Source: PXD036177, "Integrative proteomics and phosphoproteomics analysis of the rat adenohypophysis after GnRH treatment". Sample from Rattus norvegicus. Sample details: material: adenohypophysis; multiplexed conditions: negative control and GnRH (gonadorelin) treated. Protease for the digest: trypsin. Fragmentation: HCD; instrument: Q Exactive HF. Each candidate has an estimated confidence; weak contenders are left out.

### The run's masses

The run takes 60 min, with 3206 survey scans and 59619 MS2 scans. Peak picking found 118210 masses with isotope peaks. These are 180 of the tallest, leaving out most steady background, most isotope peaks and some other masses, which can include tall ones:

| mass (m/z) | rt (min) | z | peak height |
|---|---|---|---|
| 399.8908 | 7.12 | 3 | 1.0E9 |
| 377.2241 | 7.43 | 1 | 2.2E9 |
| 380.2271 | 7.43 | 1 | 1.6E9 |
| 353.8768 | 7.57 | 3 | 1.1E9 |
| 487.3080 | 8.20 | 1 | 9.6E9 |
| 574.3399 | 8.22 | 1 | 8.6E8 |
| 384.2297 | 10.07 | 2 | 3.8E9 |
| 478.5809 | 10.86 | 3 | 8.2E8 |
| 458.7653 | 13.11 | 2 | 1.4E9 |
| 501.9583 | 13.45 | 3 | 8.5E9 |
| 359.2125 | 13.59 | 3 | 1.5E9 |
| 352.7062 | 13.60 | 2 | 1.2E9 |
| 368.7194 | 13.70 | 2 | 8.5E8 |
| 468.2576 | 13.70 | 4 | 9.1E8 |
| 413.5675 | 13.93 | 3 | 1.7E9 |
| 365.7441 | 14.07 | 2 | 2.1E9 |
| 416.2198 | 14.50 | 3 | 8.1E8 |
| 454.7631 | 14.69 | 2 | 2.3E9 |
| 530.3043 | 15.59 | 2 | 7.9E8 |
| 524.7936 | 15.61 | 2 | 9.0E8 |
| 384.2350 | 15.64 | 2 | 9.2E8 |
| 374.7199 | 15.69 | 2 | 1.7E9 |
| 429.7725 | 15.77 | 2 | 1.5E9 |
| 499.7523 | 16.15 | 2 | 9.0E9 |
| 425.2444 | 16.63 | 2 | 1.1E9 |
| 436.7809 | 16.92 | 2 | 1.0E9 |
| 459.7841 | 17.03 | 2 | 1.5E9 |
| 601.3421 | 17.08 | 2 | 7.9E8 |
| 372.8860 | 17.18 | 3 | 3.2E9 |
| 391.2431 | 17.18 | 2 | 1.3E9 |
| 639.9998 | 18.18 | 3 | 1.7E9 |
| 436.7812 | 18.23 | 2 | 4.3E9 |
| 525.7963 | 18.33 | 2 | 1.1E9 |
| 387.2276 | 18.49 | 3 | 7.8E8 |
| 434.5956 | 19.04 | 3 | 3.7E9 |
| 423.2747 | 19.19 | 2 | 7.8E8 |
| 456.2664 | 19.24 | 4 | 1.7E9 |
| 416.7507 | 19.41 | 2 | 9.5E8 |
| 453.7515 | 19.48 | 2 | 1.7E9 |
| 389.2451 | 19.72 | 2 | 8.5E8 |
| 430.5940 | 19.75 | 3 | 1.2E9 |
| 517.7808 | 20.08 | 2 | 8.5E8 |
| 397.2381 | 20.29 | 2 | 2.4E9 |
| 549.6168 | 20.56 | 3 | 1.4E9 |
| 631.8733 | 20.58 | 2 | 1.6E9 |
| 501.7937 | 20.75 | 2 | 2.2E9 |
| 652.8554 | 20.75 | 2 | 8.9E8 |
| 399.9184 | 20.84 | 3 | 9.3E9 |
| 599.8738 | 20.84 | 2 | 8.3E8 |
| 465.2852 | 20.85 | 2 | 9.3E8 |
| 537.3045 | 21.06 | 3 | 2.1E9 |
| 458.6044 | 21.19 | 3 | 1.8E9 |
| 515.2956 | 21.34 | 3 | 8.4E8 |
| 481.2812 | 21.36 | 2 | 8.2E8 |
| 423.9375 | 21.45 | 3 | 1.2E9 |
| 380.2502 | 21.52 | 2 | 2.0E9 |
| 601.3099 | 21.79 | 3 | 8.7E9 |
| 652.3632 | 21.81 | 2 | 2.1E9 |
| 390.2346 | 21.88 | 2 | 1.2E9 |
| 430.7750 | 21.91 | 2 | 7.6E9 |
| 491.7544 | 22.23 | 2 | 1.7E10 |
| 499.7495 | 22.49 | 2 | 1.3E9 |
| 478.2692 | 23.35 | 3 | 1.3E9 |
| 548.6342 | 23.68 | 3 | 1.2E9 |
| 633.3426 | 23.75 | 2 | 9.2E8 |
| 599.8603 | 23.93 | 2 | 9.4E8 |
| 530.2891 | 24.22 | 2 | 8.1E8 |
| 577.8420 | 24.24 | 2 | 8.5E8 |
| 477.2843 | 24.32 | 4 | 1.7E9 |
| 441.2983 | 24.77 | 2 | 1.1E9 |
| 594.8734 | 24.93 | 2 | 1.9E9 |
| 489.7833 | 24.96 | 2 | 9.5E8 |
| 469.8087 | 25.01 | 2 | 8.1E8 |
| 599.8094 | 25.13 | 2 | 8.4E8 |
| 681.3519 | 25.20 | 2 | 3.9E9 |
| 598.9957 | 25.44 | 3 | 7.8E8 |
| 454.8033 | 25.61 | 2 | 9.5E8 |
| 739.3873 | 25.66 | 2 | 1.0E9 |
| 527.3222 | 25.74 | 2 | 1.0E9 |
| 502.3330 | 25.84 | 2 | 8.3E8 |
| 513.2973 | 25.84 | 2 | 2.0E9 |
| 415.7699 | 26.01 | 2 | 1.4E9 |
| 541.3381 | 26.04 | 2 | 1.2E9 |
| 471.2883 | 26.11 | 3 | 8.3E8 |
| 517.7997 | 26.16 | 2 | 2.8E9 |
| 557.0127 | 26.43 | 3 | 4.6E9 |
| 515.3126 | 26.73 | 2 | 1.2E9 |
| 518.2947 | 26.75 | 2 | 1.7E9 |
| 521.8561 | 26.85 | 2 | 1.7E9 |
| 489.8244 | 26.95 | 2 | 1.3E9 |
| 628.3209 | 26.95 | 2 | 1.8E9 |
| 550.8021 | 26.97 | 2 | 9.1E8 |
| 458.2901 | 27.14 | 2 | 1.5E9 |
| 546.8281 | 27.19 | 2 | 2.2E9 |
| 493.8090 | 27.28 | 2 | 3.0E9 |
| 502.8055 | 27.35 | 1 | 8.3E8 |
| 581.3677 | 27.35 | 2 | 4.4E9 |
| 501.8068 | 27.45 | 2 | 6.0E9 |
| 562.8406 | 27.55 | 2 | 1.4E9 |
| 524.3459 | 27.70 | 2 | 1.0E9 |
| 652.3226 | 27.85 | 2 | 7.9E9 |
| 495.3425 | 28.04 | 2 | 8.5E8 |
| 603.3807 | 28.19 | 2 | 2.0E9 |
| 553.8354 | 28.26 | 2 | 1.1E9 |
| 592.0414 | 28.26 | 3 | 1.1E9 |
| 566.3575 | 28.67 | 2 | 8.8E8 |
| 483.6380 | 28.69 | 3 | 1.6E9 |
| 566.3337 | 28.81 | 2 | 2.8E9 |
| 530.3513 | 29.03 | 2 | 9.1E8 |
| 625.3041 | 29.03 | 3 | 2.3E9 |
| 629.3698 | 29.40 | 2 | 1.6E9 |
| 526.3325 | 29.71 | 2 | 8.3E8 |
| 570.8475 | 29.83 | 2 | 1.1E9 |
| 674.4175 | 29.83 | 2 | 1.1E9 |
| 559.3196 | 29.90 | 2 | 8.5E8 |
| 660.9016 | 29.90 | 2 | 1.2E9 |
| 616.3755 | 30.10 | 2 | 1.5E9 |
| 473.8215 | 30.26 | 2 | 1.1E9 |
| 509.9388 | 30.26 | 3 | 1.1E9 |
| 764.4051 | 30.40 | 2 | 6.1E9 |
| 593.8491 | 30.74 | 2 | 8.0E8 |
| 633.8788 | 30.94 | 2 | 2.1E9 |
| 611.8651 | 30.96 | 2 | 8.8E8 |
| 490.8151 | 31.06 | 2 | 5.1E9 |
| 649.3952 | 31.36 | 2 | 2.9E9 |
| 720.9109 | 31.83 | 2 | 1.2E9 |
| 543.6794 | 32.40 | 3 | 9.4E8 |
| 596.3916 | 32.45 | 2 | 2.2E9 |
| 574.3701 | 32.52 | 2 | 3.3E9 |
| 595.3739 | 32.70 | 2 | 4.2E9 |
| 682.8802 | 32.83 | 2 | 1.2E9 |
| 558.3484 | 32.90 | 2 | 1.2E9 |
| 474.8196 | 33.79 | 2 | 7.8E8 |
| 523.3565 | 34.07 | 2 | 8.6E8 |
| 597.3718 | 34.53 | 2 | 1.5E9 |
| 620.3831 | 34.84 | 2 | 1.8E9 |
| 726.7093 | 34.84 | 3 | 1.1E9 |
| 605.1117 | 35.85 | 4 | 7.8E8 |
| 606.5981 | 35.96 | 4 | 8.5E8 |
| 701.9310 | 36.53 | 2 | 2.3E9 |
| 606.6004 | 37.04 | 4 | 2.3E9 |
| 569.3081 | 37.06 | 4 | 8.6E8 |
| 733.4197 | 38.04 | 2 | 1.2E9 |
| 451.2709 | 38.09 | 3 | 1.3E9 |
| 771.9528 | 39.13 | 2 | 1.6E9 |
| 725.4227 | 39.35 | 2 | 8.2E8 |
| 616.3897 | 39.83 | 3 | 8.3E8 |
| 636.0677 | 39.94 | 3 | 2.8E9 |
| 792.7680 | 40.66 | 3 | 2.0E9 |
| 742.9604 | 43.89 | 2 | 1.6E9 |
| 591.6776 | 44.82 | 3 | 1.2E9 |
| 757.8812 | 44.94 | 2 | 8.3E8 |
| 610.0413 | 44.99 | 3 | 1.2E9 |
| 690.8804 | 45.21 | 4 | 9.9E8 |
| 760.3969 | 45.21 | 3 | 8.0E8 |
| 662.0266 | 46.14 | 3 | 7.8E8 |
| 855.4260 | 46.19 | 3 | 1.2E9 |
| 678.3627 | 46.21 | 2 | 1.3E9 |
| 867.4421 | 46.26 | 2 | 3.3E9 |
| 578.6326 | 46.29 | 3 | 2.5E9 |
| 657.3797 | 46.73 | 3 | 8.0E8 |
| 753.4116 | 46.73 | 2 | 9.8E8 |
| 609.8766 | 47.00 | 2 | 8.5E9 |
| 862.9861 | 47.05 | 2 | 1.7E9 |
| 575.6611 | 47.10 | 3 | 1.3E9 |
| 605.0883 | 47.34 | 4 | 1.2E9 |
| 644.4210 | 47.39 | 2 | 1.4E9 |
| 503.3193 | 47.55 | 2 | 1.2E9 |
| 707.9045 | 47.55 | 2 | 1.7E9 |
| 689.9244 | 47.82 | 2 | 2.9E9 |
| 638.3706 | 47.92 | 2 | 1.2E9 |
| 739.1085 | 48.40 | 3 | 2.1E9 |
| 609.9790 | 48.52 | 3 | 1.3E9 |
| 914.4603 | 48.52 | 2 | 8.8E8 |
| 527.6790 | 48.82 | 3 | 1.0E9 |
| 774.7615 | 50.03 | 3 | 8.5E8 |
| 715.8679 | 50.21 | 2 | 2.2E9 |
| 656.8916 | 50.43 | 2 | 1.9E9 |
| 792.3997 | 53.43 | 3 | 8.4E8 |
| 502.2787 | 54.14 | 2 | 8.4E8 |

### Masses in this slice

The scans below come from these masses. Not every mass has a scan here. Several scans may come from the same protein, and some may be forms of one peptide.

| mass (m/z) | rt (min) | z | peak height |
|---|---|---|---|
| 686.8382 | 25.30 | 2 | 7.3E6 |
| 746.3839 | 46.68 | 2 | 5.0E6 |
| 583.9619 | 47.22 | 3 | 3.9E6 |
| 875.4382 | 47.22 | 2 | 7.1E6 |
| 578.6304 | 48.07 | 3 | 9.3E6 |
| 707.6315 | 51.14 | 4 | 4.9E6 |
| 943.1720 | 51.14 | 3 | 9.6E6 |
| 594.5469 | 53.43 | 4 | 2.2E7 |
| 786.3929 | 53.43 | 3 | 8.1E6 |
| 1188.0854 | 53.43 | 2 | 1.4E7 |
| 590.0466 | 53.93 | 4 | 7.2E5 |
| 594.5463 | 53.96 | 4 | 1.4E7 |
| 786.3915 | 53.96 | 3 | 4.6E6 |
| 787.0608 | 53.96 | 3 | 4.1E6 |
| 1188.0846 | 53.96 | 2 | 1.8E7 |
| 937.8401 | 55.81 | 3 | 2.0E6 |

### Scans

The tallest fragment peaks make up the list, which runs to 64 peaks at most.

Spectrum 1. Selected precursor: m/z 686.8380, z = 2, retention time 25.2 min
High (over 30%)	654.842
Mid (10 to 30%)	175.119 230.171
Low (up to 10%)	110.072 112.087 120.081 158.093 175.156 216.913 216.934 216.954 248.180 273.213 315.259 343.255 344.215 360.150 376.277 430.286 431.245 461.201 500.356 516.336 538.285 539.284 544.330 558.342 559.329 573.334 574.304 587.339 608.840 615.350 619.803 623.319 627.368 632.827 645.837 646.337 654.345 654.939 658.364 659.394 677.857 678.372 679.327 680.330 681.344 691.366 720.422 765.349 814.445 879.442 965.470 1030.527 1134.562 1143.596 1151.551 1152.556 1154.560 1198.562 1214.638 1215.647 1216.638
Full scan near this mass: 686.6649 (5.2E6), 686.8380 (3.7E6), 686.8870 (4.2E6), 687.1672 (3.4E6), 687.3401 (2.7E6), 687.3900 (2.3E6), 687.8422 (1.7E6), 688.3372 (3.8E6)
Matched peaks:
- y1, 175.119
- b1, 344.215
- b2, 431.245
- b3, 544.330
- b4, 691.366
- b9, 1198.562
- y1-NH3, 158.093
- y3-NH3, 360.150
- y4-NH3, 461.201
- y7-CH4SO, 765.349
- y9-CH4SO, 965.470
- b4-CH4SO, 627.368
- b9-CH4SO, 1134.562
- a3, 516.336
- prec-CH4SO++, 654.842
- immonium R-NH3, 112.087
- immonium F, 120.081
- whole tag, 230.171
Top candidate: (tmt)-NSLM(ox)FGTSDR
Estimated confidence: about even
Protein: Somatotropin (Gh1, P01244), if the peptide is right

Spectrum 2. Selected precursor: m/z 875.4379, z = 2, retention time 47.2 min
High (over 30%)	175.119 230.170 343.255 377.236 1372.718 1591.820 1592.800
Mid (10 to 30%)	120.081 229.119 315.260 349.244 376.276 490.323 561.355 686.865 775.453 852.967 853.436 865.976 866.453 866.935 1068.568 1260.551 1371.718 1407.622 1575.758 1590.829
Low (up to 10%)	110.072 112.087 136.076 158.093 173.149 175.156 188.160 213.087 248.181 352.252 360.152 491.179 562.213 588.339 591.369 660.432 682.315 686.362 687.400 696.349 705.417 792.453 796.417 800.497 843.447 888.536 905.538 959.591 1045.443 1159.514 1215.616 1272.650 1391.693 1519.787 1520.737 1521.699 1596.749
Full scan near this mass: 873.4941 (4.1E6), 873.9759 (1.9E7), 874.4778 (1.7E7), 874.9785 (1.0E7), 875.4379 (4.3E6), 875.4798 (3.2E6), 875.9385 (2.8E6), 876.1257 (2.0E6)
Matched peaks:
- y1, 175.119
- y6, 682.315
- y10, 1159.514
- y11, 1260.551
- y12, 1407.622
- b1, 343.255
- b2, 490.323
- b3, 591.369
- b4, 705.417
- b5, 792.453
- b6, 905.538
- b7, 1068.568
- b8, 1215.616
- b9, 1272.650
- b12, 1575.758
- y1-NH3, 158.093
- y3-NH3, 360.152
- b4-H2O, 687.400
- a1, 315.260
- prec-NH3++, 866.935
- immonium R-NH3, 112.087
- immonium F, 120.081
- whole tag, 230.170
Top candidate: (tmt)-IFTNSLM(diox)FGTSDR
Estimated confidence: highly likely
Protein: Somatotropin (Gh1, P01244)

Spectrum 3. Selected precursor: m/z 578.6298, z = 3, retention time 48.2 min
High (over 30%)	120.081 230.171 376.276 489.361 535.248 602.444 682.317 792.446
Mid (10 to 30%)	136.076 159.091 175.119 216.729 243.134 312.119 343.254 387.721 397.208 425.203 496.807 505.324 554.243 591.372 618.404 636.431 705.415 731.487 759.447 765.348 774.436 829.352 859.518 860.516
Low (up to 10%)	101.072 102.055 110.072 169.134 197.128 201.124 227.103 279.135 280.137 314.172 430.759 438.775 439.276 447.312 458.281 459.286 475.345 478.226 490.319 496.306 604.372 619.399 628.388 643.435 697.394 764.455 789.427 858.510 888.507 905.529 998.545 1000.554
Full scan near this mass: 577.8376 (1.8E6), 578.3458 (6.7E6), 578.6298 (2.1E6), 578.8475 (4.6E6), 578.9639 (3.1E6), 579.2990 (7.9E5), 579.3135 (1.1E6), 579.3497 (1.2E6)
Compared with scan 2, the neutral mass is about 15.99 Da lighter. Recurring here: that scan's b1, b2, b3, b4, b5, b6, y1 and y6.
Matched peaks:
- y1, 175.119
- y4, 478.226
- y5, 535.248
- y6, 682.317
- y7, 829.352
- b1, 343.254
- b2, 490.319
- b3, 591.372
- b4, 705.415
- b5, 792.446
- b6, 905.529
- b5-H2O, 774.436
- b6-NH3, 888.507
- a5, 764.455
- immonium F, 120.081
- whole tag, 230.171
Top candidate: (tmt)-IFTNSLM(ox)FGTSDR
Estimated confidence: almost certain
Protein: Somatotropin (Gh1, P01244)

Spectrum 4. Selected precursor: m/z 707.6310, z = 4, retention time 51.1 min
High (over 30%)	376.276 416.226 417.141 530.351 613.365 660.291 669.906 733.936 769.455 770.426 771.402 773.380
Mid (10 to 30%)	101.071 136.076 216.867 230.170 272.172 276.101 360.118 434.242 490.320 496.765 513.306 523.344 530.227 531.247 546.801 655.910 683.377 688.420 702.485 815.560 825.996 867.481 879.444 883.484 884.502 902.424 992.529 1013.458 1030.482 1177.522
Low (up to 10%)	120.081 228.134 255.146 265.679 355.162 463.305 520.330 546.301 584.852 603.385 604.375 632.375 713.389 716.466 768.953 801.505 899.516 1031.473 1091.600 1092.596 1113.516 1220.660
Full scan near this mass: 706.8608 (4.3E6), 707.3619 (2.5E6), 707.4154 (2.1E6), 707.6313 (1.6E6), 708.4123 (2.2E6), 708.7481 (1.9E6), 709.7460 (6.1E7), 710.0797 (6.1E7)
Matched peaks:
- y2, 272.172
- y4, 416.226
- y6, 660.291
- y7, 773.380
- y8, 902.424
- y9, 1030.482
- y10, 1177.522
- b5++, 520.330
- b6++, 584.852
- b7++, 613.365
- b8++, 669.906
- b9++, 733.936
- b10++, 769.455
- b11++, 825.996
- b12++, 899.516
- y2-NH3, 255.146
- y9-NH3, 1013.458
- y10-CH4SO, 1113.516
- int M(ox)Q, 276.101
- immonium Q, 101.071
- whole tag, 230.170
Top candidate: (tmt)-LK(tmt)D(-h2o)LEEGIQALM(ox)QELEDGSPR
Estimated confidence: about even
Other possibilities: (tmt)-LK(tmt)DLE(-h2o)EGIQALM(ox)QELEDGSPR, less likely; (tmt)-LK(tmt)DLEE(-h2o)GIQALM(ox)QELEDGSPR, less likely
The site of the modification is ambiguous.
Protein: Somatotropin (Gh1, P01244)

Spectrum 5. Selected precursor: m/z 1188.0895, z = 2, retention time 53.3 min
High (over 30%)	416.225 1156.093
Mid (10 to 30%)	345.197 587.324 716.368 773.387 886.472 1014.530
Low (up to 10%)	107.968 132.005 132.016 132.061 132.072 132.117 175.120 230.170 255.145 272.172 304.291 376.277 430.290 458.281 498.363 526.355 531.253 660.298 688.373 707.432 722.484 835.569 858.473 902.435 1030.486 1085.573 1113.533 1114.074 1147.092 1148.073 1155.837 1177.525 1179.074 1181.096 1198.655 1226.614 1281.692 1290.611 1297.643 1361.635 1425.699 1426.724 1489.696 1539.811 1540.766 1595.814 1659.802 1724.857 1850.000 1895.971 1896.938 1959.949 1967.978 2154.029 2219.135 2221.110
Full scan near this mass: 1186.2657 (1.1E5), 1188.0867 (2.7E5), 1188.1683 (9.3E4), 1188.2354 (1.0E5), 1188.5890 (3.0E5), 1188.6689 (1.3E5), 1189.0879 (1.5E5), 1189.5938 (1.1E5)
Matched peaks:
- y1, 175.120
- y2, 272.172
- y4, 416.225
- y5, 531.253
- y6, 660.298
- y9, 1030.486
- y10, 1177.525
- y11, 1290.611
- y12, 1361.635
- y13, 1489.696
- y15, 1659.802
- b1, 345.197
- b2, 458.281
- b3, 587.324
- b4, 716.368
- b5, 773.387
- b6, 886.472
- b7, 1014.530
- b8, 1085.573
- b9, 1198.655
- b15, 1959.949
- y2-NH3, 255.145
- y12-CH4SO, 1297.643
- y13-CH4SO, 1425.699
- y15-CH4SO, 1595.814
- y16-CH4SO, 1724.857
- b10-CH4SO, 1281.692
- a2, 430.290
- a4, 688.373
- a6, 858.473
- prec-CH4SO++, 1156.093
- prec-H2O++, 1179.074
- whole tag, 230.170
Top candidate: (tmt)-DLEEGIQALM(ox)QELEDGSPR
Estimated confidence: almost certain
Protein: Somatotropin (Gh1, P01244)

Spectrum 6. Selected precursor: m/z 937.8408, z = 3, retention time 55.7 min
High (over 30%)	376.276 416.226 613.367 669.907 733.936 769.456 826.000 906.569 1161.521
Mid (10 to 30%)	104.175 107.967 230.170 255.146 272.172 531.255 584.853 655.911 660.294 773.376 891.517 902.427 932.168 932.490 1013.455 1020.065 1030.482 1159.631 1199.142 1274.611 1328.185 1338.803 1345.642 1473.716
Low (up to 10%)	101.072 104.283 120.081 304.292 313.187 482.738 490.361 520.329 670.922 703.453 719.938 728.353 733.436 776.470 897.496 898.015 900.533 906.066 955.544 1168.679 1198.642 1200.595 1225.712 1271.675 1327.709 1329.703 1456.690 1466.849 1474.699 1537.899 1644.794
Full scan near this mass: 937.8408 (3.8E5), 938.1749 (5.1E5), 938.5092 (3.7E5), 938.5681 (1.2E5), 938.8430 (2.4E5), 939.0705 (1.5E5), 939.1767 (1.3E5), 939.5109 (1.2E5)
Compared with scan 5, the neutral mass is about 436.34 Da heavier. Recurring here: scan 5's y2, y4, y5, y6 and y9.
Matched peaks:
- y2, 272.172
- y4, 416.226
- y5, 531.255
- y6, 660.294
- y7, 773.376
- y8, 902.427
- y9, 1030.482
- y10, 1161.521
- y11, 1274.611
- y12, 1345.642
- y13, 1473.716
- b5++, 520.329
- b6++, 584.853
- b7, 1225.712
- b7++, 613.367
- b8, 1338.803
- b8++, 669.907
- b9, 1466.849
- b9++, 733.936
- b10, 1537.899
- b10++, 769.456
- b11++, 826.000
- b12++, 891.517
- b13++, 955.544
- b14++, 1020.065
- b17++, 1198.642
- y2-NH3, 255.146
- y9-NH3, 1013.455
- y13-NH3, 1456.690
- y13-H2O++, 728.353
- prec-NH3+++, 932.168
- int IQA, 313.187
- immonium Q, 101.072
- whole tag, 230.170
- b17++ iso1, 1199.142
Top candidate: (tmt)-LK(tmt)D(-h2o)LEEGIQALMQELEDGSPR
Estimated confidence: about even
Other possibilities: (tmt)-LK(tmt)DLE(-h2o)EGIQALMQELEDGSPR, less likely
The site of the modification is ambiguous.
Protein: Somatotropin (Gh1, P01244)

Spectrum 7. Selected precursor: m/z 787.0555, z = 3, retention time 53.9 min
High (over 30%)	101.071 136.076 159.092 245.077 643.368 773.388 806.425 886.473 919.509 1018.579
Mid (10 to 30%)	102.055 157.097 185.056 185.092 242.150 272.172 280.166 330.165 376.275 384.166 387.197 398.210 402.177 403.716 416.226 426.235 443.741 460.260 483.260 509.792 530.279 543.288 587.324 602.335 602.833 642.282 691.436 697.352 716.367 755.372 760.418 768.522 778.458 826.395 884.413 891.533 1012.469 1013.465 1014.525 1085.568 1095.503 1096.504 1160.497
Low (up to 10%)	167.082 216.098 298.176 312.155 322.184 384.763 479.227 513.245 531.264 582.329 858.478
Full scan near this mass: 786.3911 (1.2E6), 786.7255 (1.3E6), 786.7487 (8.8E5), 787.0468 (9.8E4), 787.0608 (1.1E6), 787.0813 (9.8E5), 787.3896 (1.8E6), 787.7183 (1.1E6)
Relative to scan 5, the neutral mass is about 16.02 Da lighter. The peaks in common include scan 5's b3, b4, b5, b6, b7, b8, y2 and y4.
Matched peaks:
- y2, 272.172
- y4, 416.226
- y7++, 387.197
- b3, 587.324
- b4, 716.367
- b5, 773.388
- b6, 886.473
- b7, 1014.525
- b8, 1085.568
- y5-H2O, 513.245
- y6-H2O, 642.282
- y8-H2O, 884.413
- y9-H2O, 1012.469
- b5-H2O, 755.372
- a6, 858.478
- immonium Q, 101.071
- immonium E, 102.055
Top candidate: (tmt)-DLEEGIQALMQELEDGSPR
Estimated confidence: highly likely
Protein: Somatotropin (Gh1, P01244)

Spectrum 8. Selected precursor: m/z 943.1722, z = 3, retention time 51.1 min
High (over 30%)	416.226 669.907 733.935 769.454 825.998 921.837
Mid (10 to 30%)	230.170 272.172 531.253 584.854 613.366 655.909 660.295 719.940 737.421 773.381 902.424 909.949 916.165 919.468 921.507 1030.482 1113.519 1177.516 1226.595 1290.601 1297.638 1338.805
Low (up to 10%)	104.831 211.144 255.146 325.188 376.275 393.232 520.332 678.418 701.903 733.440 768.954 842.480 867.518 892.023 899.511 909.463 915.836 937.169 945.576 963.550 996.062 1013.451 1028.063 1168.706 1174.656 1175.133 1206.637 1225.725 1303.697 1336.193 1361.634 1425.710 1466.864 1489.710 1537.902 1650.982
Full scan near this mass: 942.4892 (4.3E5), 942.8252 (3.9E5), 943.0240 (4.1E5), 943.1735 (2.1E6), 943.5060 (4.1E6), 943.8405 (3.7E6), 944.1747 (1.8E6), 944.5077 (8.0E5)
Relative to scan 5, the neutral mass is about 452.33 Da heavier. Recurring here: that scan's y4, y5, y6, y9, y10, y11, y12 and y13. Shifted by that mass: scan 5's b4 to 1168.706 (b6 here), b5 to 1225.725 (b7 here), b6 to 1338.805 (b8 here), b7 to 1466.864 (b9 here), b8 to 1537.902 (b10 here).
Matched peaks:
- y2, 272.172
- y4, 416.226
- y5, 531.253
- y6, 660.295
- y7, 773.381
- y8, 902.424
- y9, 1030.482
- y10, 1177.516
- y11, 1290.601
- y12, 1361.634
- y13, 1489.710
- b5++, 520.332
- b6, 1168.706
- b6++, 584.854
- b7, 1225.725
- b7++, 613.366
- b8, 1338.805
- b8++, 669.907
- b9, 1466.864
- b9++, 733.935
- b10, 1537.902
- b10++, 769.454
- b11, 1650.982
- b11++, 825.998
- b12++, 899.511
- b13++, 963.550
- b14++, 1028.063
- b17++, 1206.637
- y2-NH3, 255.146
- y9-NH3, 1013.451
- y10-CH4SO, 1113.519
- y11-CH4SO, 1226.595
- y12-CH4SO, 1297.638
- prec-CH4SO+++, 921.837
- prec-H2O+++, 937.169
- whole tag, 230.170
Top candidate: (tmt)-LK(tmt)D(-h2o)LEEGIQALM(ox)QELEDGSPR
Estimated confidence: about even
Other possibilities: (tmt)-LK(tmt)DLE(-h2o)EGIQALM(ox)QELEDGSPR, less likely
The site of the modification is ambiguous.
Protein: Somatotropin (Gh1, P01244)

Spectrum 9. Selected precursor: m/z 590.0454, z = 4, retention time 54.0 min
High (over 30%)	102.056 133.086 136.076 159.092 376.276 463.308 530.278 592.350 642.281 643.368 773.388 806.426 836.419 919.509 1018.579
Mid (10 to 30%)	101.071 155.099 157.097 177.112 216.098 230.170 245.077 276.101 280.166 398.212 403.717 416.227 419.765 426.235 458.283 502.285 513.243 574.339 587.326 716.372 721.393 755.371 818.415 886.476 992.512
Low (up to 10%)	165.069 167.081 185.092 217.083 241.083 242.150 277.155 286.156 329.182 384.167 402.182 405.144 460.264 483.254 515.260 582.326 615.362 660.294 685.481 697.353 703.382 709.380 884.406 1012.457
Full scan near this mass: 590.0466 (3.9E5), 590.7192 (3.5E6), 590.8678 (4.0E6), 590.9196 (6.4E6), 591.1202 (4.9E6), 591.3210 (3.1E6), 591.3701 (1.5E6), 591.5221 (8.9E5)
Compared with scan 5, this peptide measures about 18.01 Da lighter. The peaks in common include that scan's b2, b3, b4, b5, b6 and y4. Moved by the same mass: scan 5's y5 to 513.243, y6 to 642.281, y9 to 1012.457.
Matched peaks:
- y4, 416.227
- y5, 513.243
- y6, 642.281
- y7, 755.371
- y8, 884.406
- y9, 1012.457
- b2, 458.283
- b3, 587.326
- b4, 716.372
- b5, 773.388
- b6, 886.476
- y4-H2O, 398.212
- immonium Q, 101.071
- immonium E, 102.056
- whole tag, 230.170
Top candidate: (tmt)-DLEEGIQALM(ox)QELED(-h2o)GSPR
Estimated confidence: more likely than not
Other possibilities: (tmt)-DLEEGIQALM(ox)QELEDGS(-h2o)PR, less likely
The site of the modification is ambiguous.
Protein: Somatotropin (Gh1, P01244)

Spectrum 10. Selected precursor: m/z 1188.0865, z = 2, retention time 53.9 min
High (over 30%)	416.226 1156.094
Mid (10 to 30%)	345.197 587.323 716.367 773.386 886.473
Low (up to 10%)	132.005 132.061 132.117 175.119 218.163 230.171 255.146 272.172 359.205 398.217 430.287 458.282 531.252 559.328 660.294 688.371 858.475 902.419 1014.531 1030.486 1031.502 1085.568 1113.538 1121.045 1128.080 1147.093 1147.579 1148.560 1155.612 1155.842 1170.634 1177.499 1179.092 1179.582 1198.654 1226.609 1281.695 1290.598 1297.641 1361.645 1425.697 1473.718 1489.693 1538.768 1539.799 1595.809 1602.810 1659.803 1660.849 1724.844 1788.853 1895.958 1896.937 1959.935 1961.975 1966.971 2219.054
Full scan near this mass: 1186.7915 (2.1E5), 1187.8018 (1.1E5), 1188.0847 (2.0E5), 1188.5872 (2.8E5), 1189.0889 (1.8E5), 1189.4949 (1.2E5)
The same precursor as scan 5. The peaks in common include scan 5's y4, y5, y6, y9, y11, y12, y13 and y15.
Matched peaks:
- y1, 175.119
- y2, 272.172
- y3, 359.205
- y4, 416.226
- y5, 531.252
- y6, 660.294
- y8, 902.419
- y9, 1030.486
- y11, 1290.598
- y12, 1361.645
- y13, 1489.693
- y15, 1659.803
- y16, 1788.853
- b1, 345.197
- b2, 458.282
- b3, 587.323
- b4, 716.367
- b5, 773.386
- b6, 886.473
- b7, 1014.531
- b8, 1085.568
- b9, 1198.654
- b15, 1959.935
- y2-NH3, 255.146
- y4-H2O, 398.217
- y11-CH4SO, 1226.609
- y12-CH4SO, 1297.641
- y13-CH4SO, 1425.697
- y15-CH4SO, 1595.809
- y16-CH4SO, 1724.844
- y18-CH4SO, 1966.971
- b10-CH4SO, 1281.695
- a2, 430.287
- a3, 559.328
- a4, 688.371
- a6, 858.475
- prec-NH3++, 1179.582
- whole tag, 230.171
Top candidate: (tmt)-DLEEGIQALM(ox)QELEDGSPR
Estimated confidence: almost certain
Protein: Somatotropin (Gh1, P01244)

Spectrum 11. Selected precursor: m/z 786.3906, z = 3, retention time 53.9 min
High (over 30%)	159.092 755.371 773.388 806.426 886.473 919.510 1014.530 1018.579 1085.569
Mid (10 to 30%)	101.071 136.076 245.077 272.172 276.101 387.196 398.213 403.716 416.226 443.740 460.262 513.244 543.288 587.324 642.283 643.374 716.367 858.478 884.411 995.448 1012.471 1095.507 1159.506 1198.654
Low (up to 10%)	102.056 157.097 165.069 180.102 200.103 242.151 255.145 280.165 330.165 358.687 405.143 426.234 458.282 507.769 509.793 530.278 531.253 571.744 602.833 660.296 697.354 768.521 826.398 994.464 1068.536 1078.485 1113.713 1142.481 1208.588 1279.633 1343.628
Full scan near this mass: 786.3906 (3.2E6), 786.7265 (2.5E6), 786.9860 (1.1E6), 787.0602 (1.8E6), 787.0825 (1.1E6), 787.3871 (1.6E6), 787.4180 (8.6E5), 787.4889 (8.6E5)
Matched peaks:
- y2, 272.172
- y4, 416.226
- y5, 513.244
- y6, 642.283
- y7, 755.371
- y8, 884.411
- y9, 1012.471
- y10, 1159.506
- y12, 1343.628
- b2, 458.282
- b3, 587.324
- b4, 716.367
- b5, 773.388
- b6, 886.473
- b7, 1014.530
- b8, 1085.569
- b9, 1198.654
- y2-NH3, 255.145
- y4-H2O, 398.213
- y4-NH3++, 200.103
- y9-H2O, 994.464
- y9-NH3, 995.448
- y10-CH4SO, 1095.507
- y10-NH3, 1142.481
- y10-NH3++, 571.744
- y11-CH4SO, 1208.588
- y12-CH4SO, 1279.633
- b8-NH3, 1068.536
- a6, 858.478
- int IQ, 242.151
- int M(ox)Q, 276.101
- int M(ox)QE, 405.143
- immonium Q, 101.071
- immonium E, 102.056
Top candidate: (tmt)-DLEEGIQALM(ox)QELED(-h2o)GSPR
Estimated confidence: about even
Other possibilities: (tmt)-DLEEGIQALM(ox)QELE(-h2o)DGSPR, less likely; (tmt)-DLEEGIQALM(ox)QELEDGS(-h2o)PR, less likely
The site of the modification is ambiguous.
Protein: Somatotropin (Gh1, P01244)

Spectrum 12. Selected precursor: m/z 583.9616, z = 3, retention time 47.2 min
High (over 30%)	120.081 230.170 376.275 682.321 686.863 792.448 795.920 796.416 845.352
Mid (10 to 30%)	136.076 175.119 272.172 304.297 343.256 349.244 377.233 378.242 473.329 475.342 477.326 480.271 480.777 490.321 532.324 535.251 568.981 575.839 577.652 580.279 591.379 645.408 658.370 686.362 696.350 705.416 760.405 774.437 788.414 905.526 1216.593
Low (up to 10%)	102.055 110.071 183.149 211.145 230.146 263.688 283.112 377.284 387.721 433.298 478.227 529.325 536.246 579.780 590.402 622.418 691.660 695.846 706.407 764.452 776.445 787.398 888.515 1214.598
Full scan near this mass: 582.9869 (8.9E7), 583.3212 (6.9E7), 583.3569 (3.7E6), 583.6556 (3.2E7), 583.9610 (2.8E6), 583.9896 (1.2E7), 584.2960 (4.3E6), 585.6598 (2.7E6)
The same neutral mass as scan 2, at another charge and at about the same time. Recurring here: that scan's b1, b2, b3, b4, b5, b6, y1 and y6.
Matched peaks:
- y1, 175.119
- y4, 478.227
- y5, 535.251
- y6, 682.321
- y7, 845.352
- b1, 343.256
- b2, 490.321
- b3, 591.379
- b4, 705.416
- b5, 792.448
- b6, 905.526
- b5-H2O, 774.437
- b6-NH3, 888.515
- a5, 764.452
- immonium F, 120.081
- whole tag, 230.170
Top candidate: (tmt)-IFTNSLM(diox)FGTSDR
Estimated confidence: highly likely
Protein: Somatotropin (Gh1, P01244)

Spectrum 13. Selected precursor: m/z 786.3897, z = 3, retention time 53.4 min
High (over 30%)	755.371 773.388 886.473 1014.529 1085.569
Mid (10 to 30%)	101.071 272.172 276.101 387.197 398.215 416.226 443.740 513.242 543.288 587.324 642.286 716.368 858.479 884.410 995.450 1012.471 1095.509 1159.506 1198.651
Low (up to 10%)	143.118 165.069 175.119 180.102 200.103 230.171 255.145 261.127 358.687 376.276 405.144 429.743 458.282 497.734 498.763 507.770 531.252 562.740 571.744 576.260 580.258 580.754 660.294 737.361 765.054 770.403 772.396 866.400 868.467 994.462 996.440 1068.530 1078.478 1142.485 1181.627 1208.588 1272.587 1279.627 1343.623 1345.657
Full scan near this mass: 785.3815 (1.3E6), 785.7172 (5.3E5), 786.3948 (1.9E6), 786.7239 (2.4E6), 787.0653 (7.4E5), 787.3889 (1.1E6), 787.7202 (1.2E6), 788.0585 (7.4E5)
Matched peaks:
- y1, 175.119
- y2, 272.172
- y4, 416.226
- y5, 513.242
- y6, 642.286
- y7, 755.371
- y8, 884.410
- y9, 1012.471
- y10, 1159.506
- y10++, 580.258
- y11, 1272.587
- y12, 1343.623
- b2, 458.282
- b3, 587.324
- b4, 716.368
- b5, 773.388
- b6, 886.473
- b7, 1014.529
- b8, 1085.569
- b9, 1198.651
- y2-NH3, 255.145
- y4-H2O, 398.215
- y4-NH3++, 200.103
- y7-H2O, 737.361
- y8-H2O, 866.400
- y9-H2O, 994.462
- y9-NH3, 995.450
- y9-H2O++, 497.734
- y10-CH4SO, 1095.509
- y10-NH3, 1142.485
- y10-NH3++, 571.744
- y11-CH4SO, 1208.588
- y12-CH4SO, 1279.627
- b6-H2O, 868.467
- b9-NH3, 1181.627
- a6, 858.479
- prec-CH4SO+++, 765.054
- int LM(ox), 261.127
- int M(ox)Q, 276.101
- int M(ox)QE, 405.144
- immonium Q, 101.071
- whole tag, 230.171
Top candidate: (tmt)-DLEEGIQALM(ox)QELED(-h2o)GSPR
Estimated confidence: about even
Other possibilities: (tmt)-DLEEGIQALM(ox)QELE(-h2o)DGSPR, less likely; (tmt)-DLEEGIQALM(ox)QELEDGS(-h2o)PR, less likely
The site of the modification is ambiguous.
Protein: Somatotropin (Gh1, P01244)

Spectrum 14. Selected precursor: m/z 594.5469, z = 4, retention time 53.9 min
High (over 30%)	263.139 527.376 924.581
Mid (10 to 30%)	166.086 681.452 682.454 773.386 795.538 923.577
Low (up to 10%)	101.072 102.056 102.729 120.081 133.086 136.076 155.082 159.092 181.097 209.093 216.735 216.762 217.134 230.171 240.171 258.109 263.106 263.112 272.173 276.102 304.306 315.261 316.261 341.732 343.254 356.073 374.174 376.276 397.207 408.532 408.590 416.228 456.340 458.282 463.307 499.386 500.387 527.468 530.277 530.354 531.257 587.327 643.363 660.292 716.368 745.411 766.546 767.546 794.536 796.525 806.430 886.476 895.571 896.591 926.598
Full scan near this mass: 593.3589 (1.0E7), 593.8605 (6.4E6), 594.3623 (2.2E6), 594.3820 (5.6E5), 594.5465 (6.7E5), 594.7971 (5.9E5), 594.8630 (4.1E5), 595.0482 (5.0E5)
Same neutral mass as scan 10, at another charge and at about the same time. Shared peaks include scan 10's b3, b4, b5, b6, y2, y4, y5 and y6.
Matched peaks:
- y2, 272.173
- y4, 416.228
- y5, 531.257
- y6, 660.292
- b2, 458.282
- b3, 587.327
- b4, 716.368
- b5, 773.386
- b6, 886.476
- immonium Q, 101.072
- immonium E, 102.056
- whole tag, 230.171
Top candidate: (tmt)-DLEEGIQALM(ox)QELEDGSPR
Estimated confidence: highly likely
Protein: Somatotropin (Gh1, P01244)

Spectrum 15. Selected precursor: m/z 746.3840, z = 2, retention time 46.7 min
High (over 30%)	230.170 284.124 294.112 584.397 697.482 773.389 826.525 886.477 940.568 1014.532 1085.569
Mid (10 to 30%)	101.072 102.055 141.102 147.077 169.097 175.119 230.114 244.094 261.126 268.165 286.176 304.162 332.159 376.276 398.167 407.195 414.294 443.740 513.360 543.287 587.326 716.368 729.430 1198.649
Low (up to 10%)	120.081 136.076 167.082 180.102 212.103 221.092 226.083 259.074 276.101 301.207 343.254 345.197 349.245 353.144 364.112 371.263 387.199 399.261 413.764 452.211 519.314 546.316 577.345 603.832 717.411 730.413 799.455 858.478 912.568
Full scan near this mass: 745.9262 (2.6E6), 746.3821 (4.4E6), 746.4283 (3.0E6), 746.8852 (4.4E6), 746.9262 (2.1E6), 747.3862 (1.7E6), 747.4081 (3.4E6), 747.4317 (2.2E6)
Compared with scan 10, this peptide measures about 883.40 Da lighter. Recurring here: that scan's b1, b3, b4, b5, b6, b7, b8 and b9. Moved by the same mass: that scan's y9 to 147.077 (y1 here), y11 to 407.195 (y3 here).
Matched peaks:
- y1, 147.077
- y2, 294.112
- y3, 407.195
- b1, 345.197
- b3, 587.326
- b4, 716.368
- b5, 773.389
- b6, 886.477
- b7, 1014.532
- b8, 1085.569
- b9, 1198.649
- y2-CH4SO, 230.114
- y2-H2O, 276.101
- a6, 858.478
- immonium Q, 101.072
- immonium E, 102.055
- whole tag, 230.170
Top candidate: (tmt)-DLEEGIQALM(ox)Q
Estimated confidence: almost certain
Protein: Somatotropin (Gh1, P01244)

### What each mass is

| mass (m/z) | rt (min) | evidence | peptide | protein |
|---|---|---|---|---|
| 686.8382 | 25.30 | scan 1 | (tmt)-NSLM(ox)FGTSDR (only a guess) | Gh1, if the peptide is right |
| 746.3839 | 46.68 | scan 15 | (tmt)-DLEEGIQALM(ox)Q | Gh1 |
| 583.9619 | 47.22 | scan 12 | (tmt)-IFTNSLM(diox)FGTSDR | Gh1 |
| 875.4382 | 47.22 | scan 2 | (tmt)-IFTNSLM(diox)FGTSDR | Gh1 |
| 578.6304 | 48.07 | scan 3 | (tmt)-IFTNSLM(ox)FGTSDR | Gh1 |
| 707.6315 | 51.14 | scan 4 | (tmt)-LK(tmt)D(-h2o)LEEGIQALM(ox)QELEDGSPR (site uncertain) | Gh1 |
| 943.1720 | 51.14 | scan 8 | (tmt)-LK(tmt)D(-h2o)LEEGIQALM(ox)QELEDGSPR (site uncertain) | Gh1 |
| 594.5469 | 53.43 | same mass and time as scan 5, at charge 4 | (tmt)-DLEEGIQALM(ox)QELEDGSPR | Gh1 |
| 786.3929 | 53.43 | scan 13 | (tmt)-DLEEGIQALM(ox)QELED(-h2o)GSPR (site uncertain) | Gh1 |
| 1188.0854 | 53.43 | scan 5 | (tmt)-DLEEGIQALM(ox)QELEDGSPR | Gh1 |
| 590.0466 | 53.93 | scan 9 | (tmt)-DLEEGIQALM(ox)QELED(-h2o)GSPR (site uncertain) | Gh1 |
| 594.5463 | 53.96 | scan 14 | (tmt)-DLEEGIQALM(ox)QELEDGSPR | Gh1 |
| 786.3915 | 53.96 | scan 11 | (tmt)-DLEEGIQALM(ox)QELED(-h2o)GSPR (site uncertain) | Gh1 |
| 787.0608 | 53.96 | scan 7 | (tmt)-DLEEGIQALMQELEDGSPR | Gh1 |
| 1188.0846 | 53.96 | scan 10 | (tmt)-DLEEGIQALM(ox)QELEDGSPR | Gh1 |
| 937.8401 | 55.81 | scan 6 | (tmt)-LK(tmt)D(-h2o)LEEGIQALMQELEDGSPR (site uncertain) | Gh1 |

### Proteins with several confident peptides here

- Scans 2, 3, 4, 5, 6, 7, 8, 9, 10, 11, 12, 13, 14 and 15: 4 peptides of Somatotropin (Gh1, P01244). These scans cover residues 121-133 and 138-158 of its 216 residues. Scan 1 may belong here too.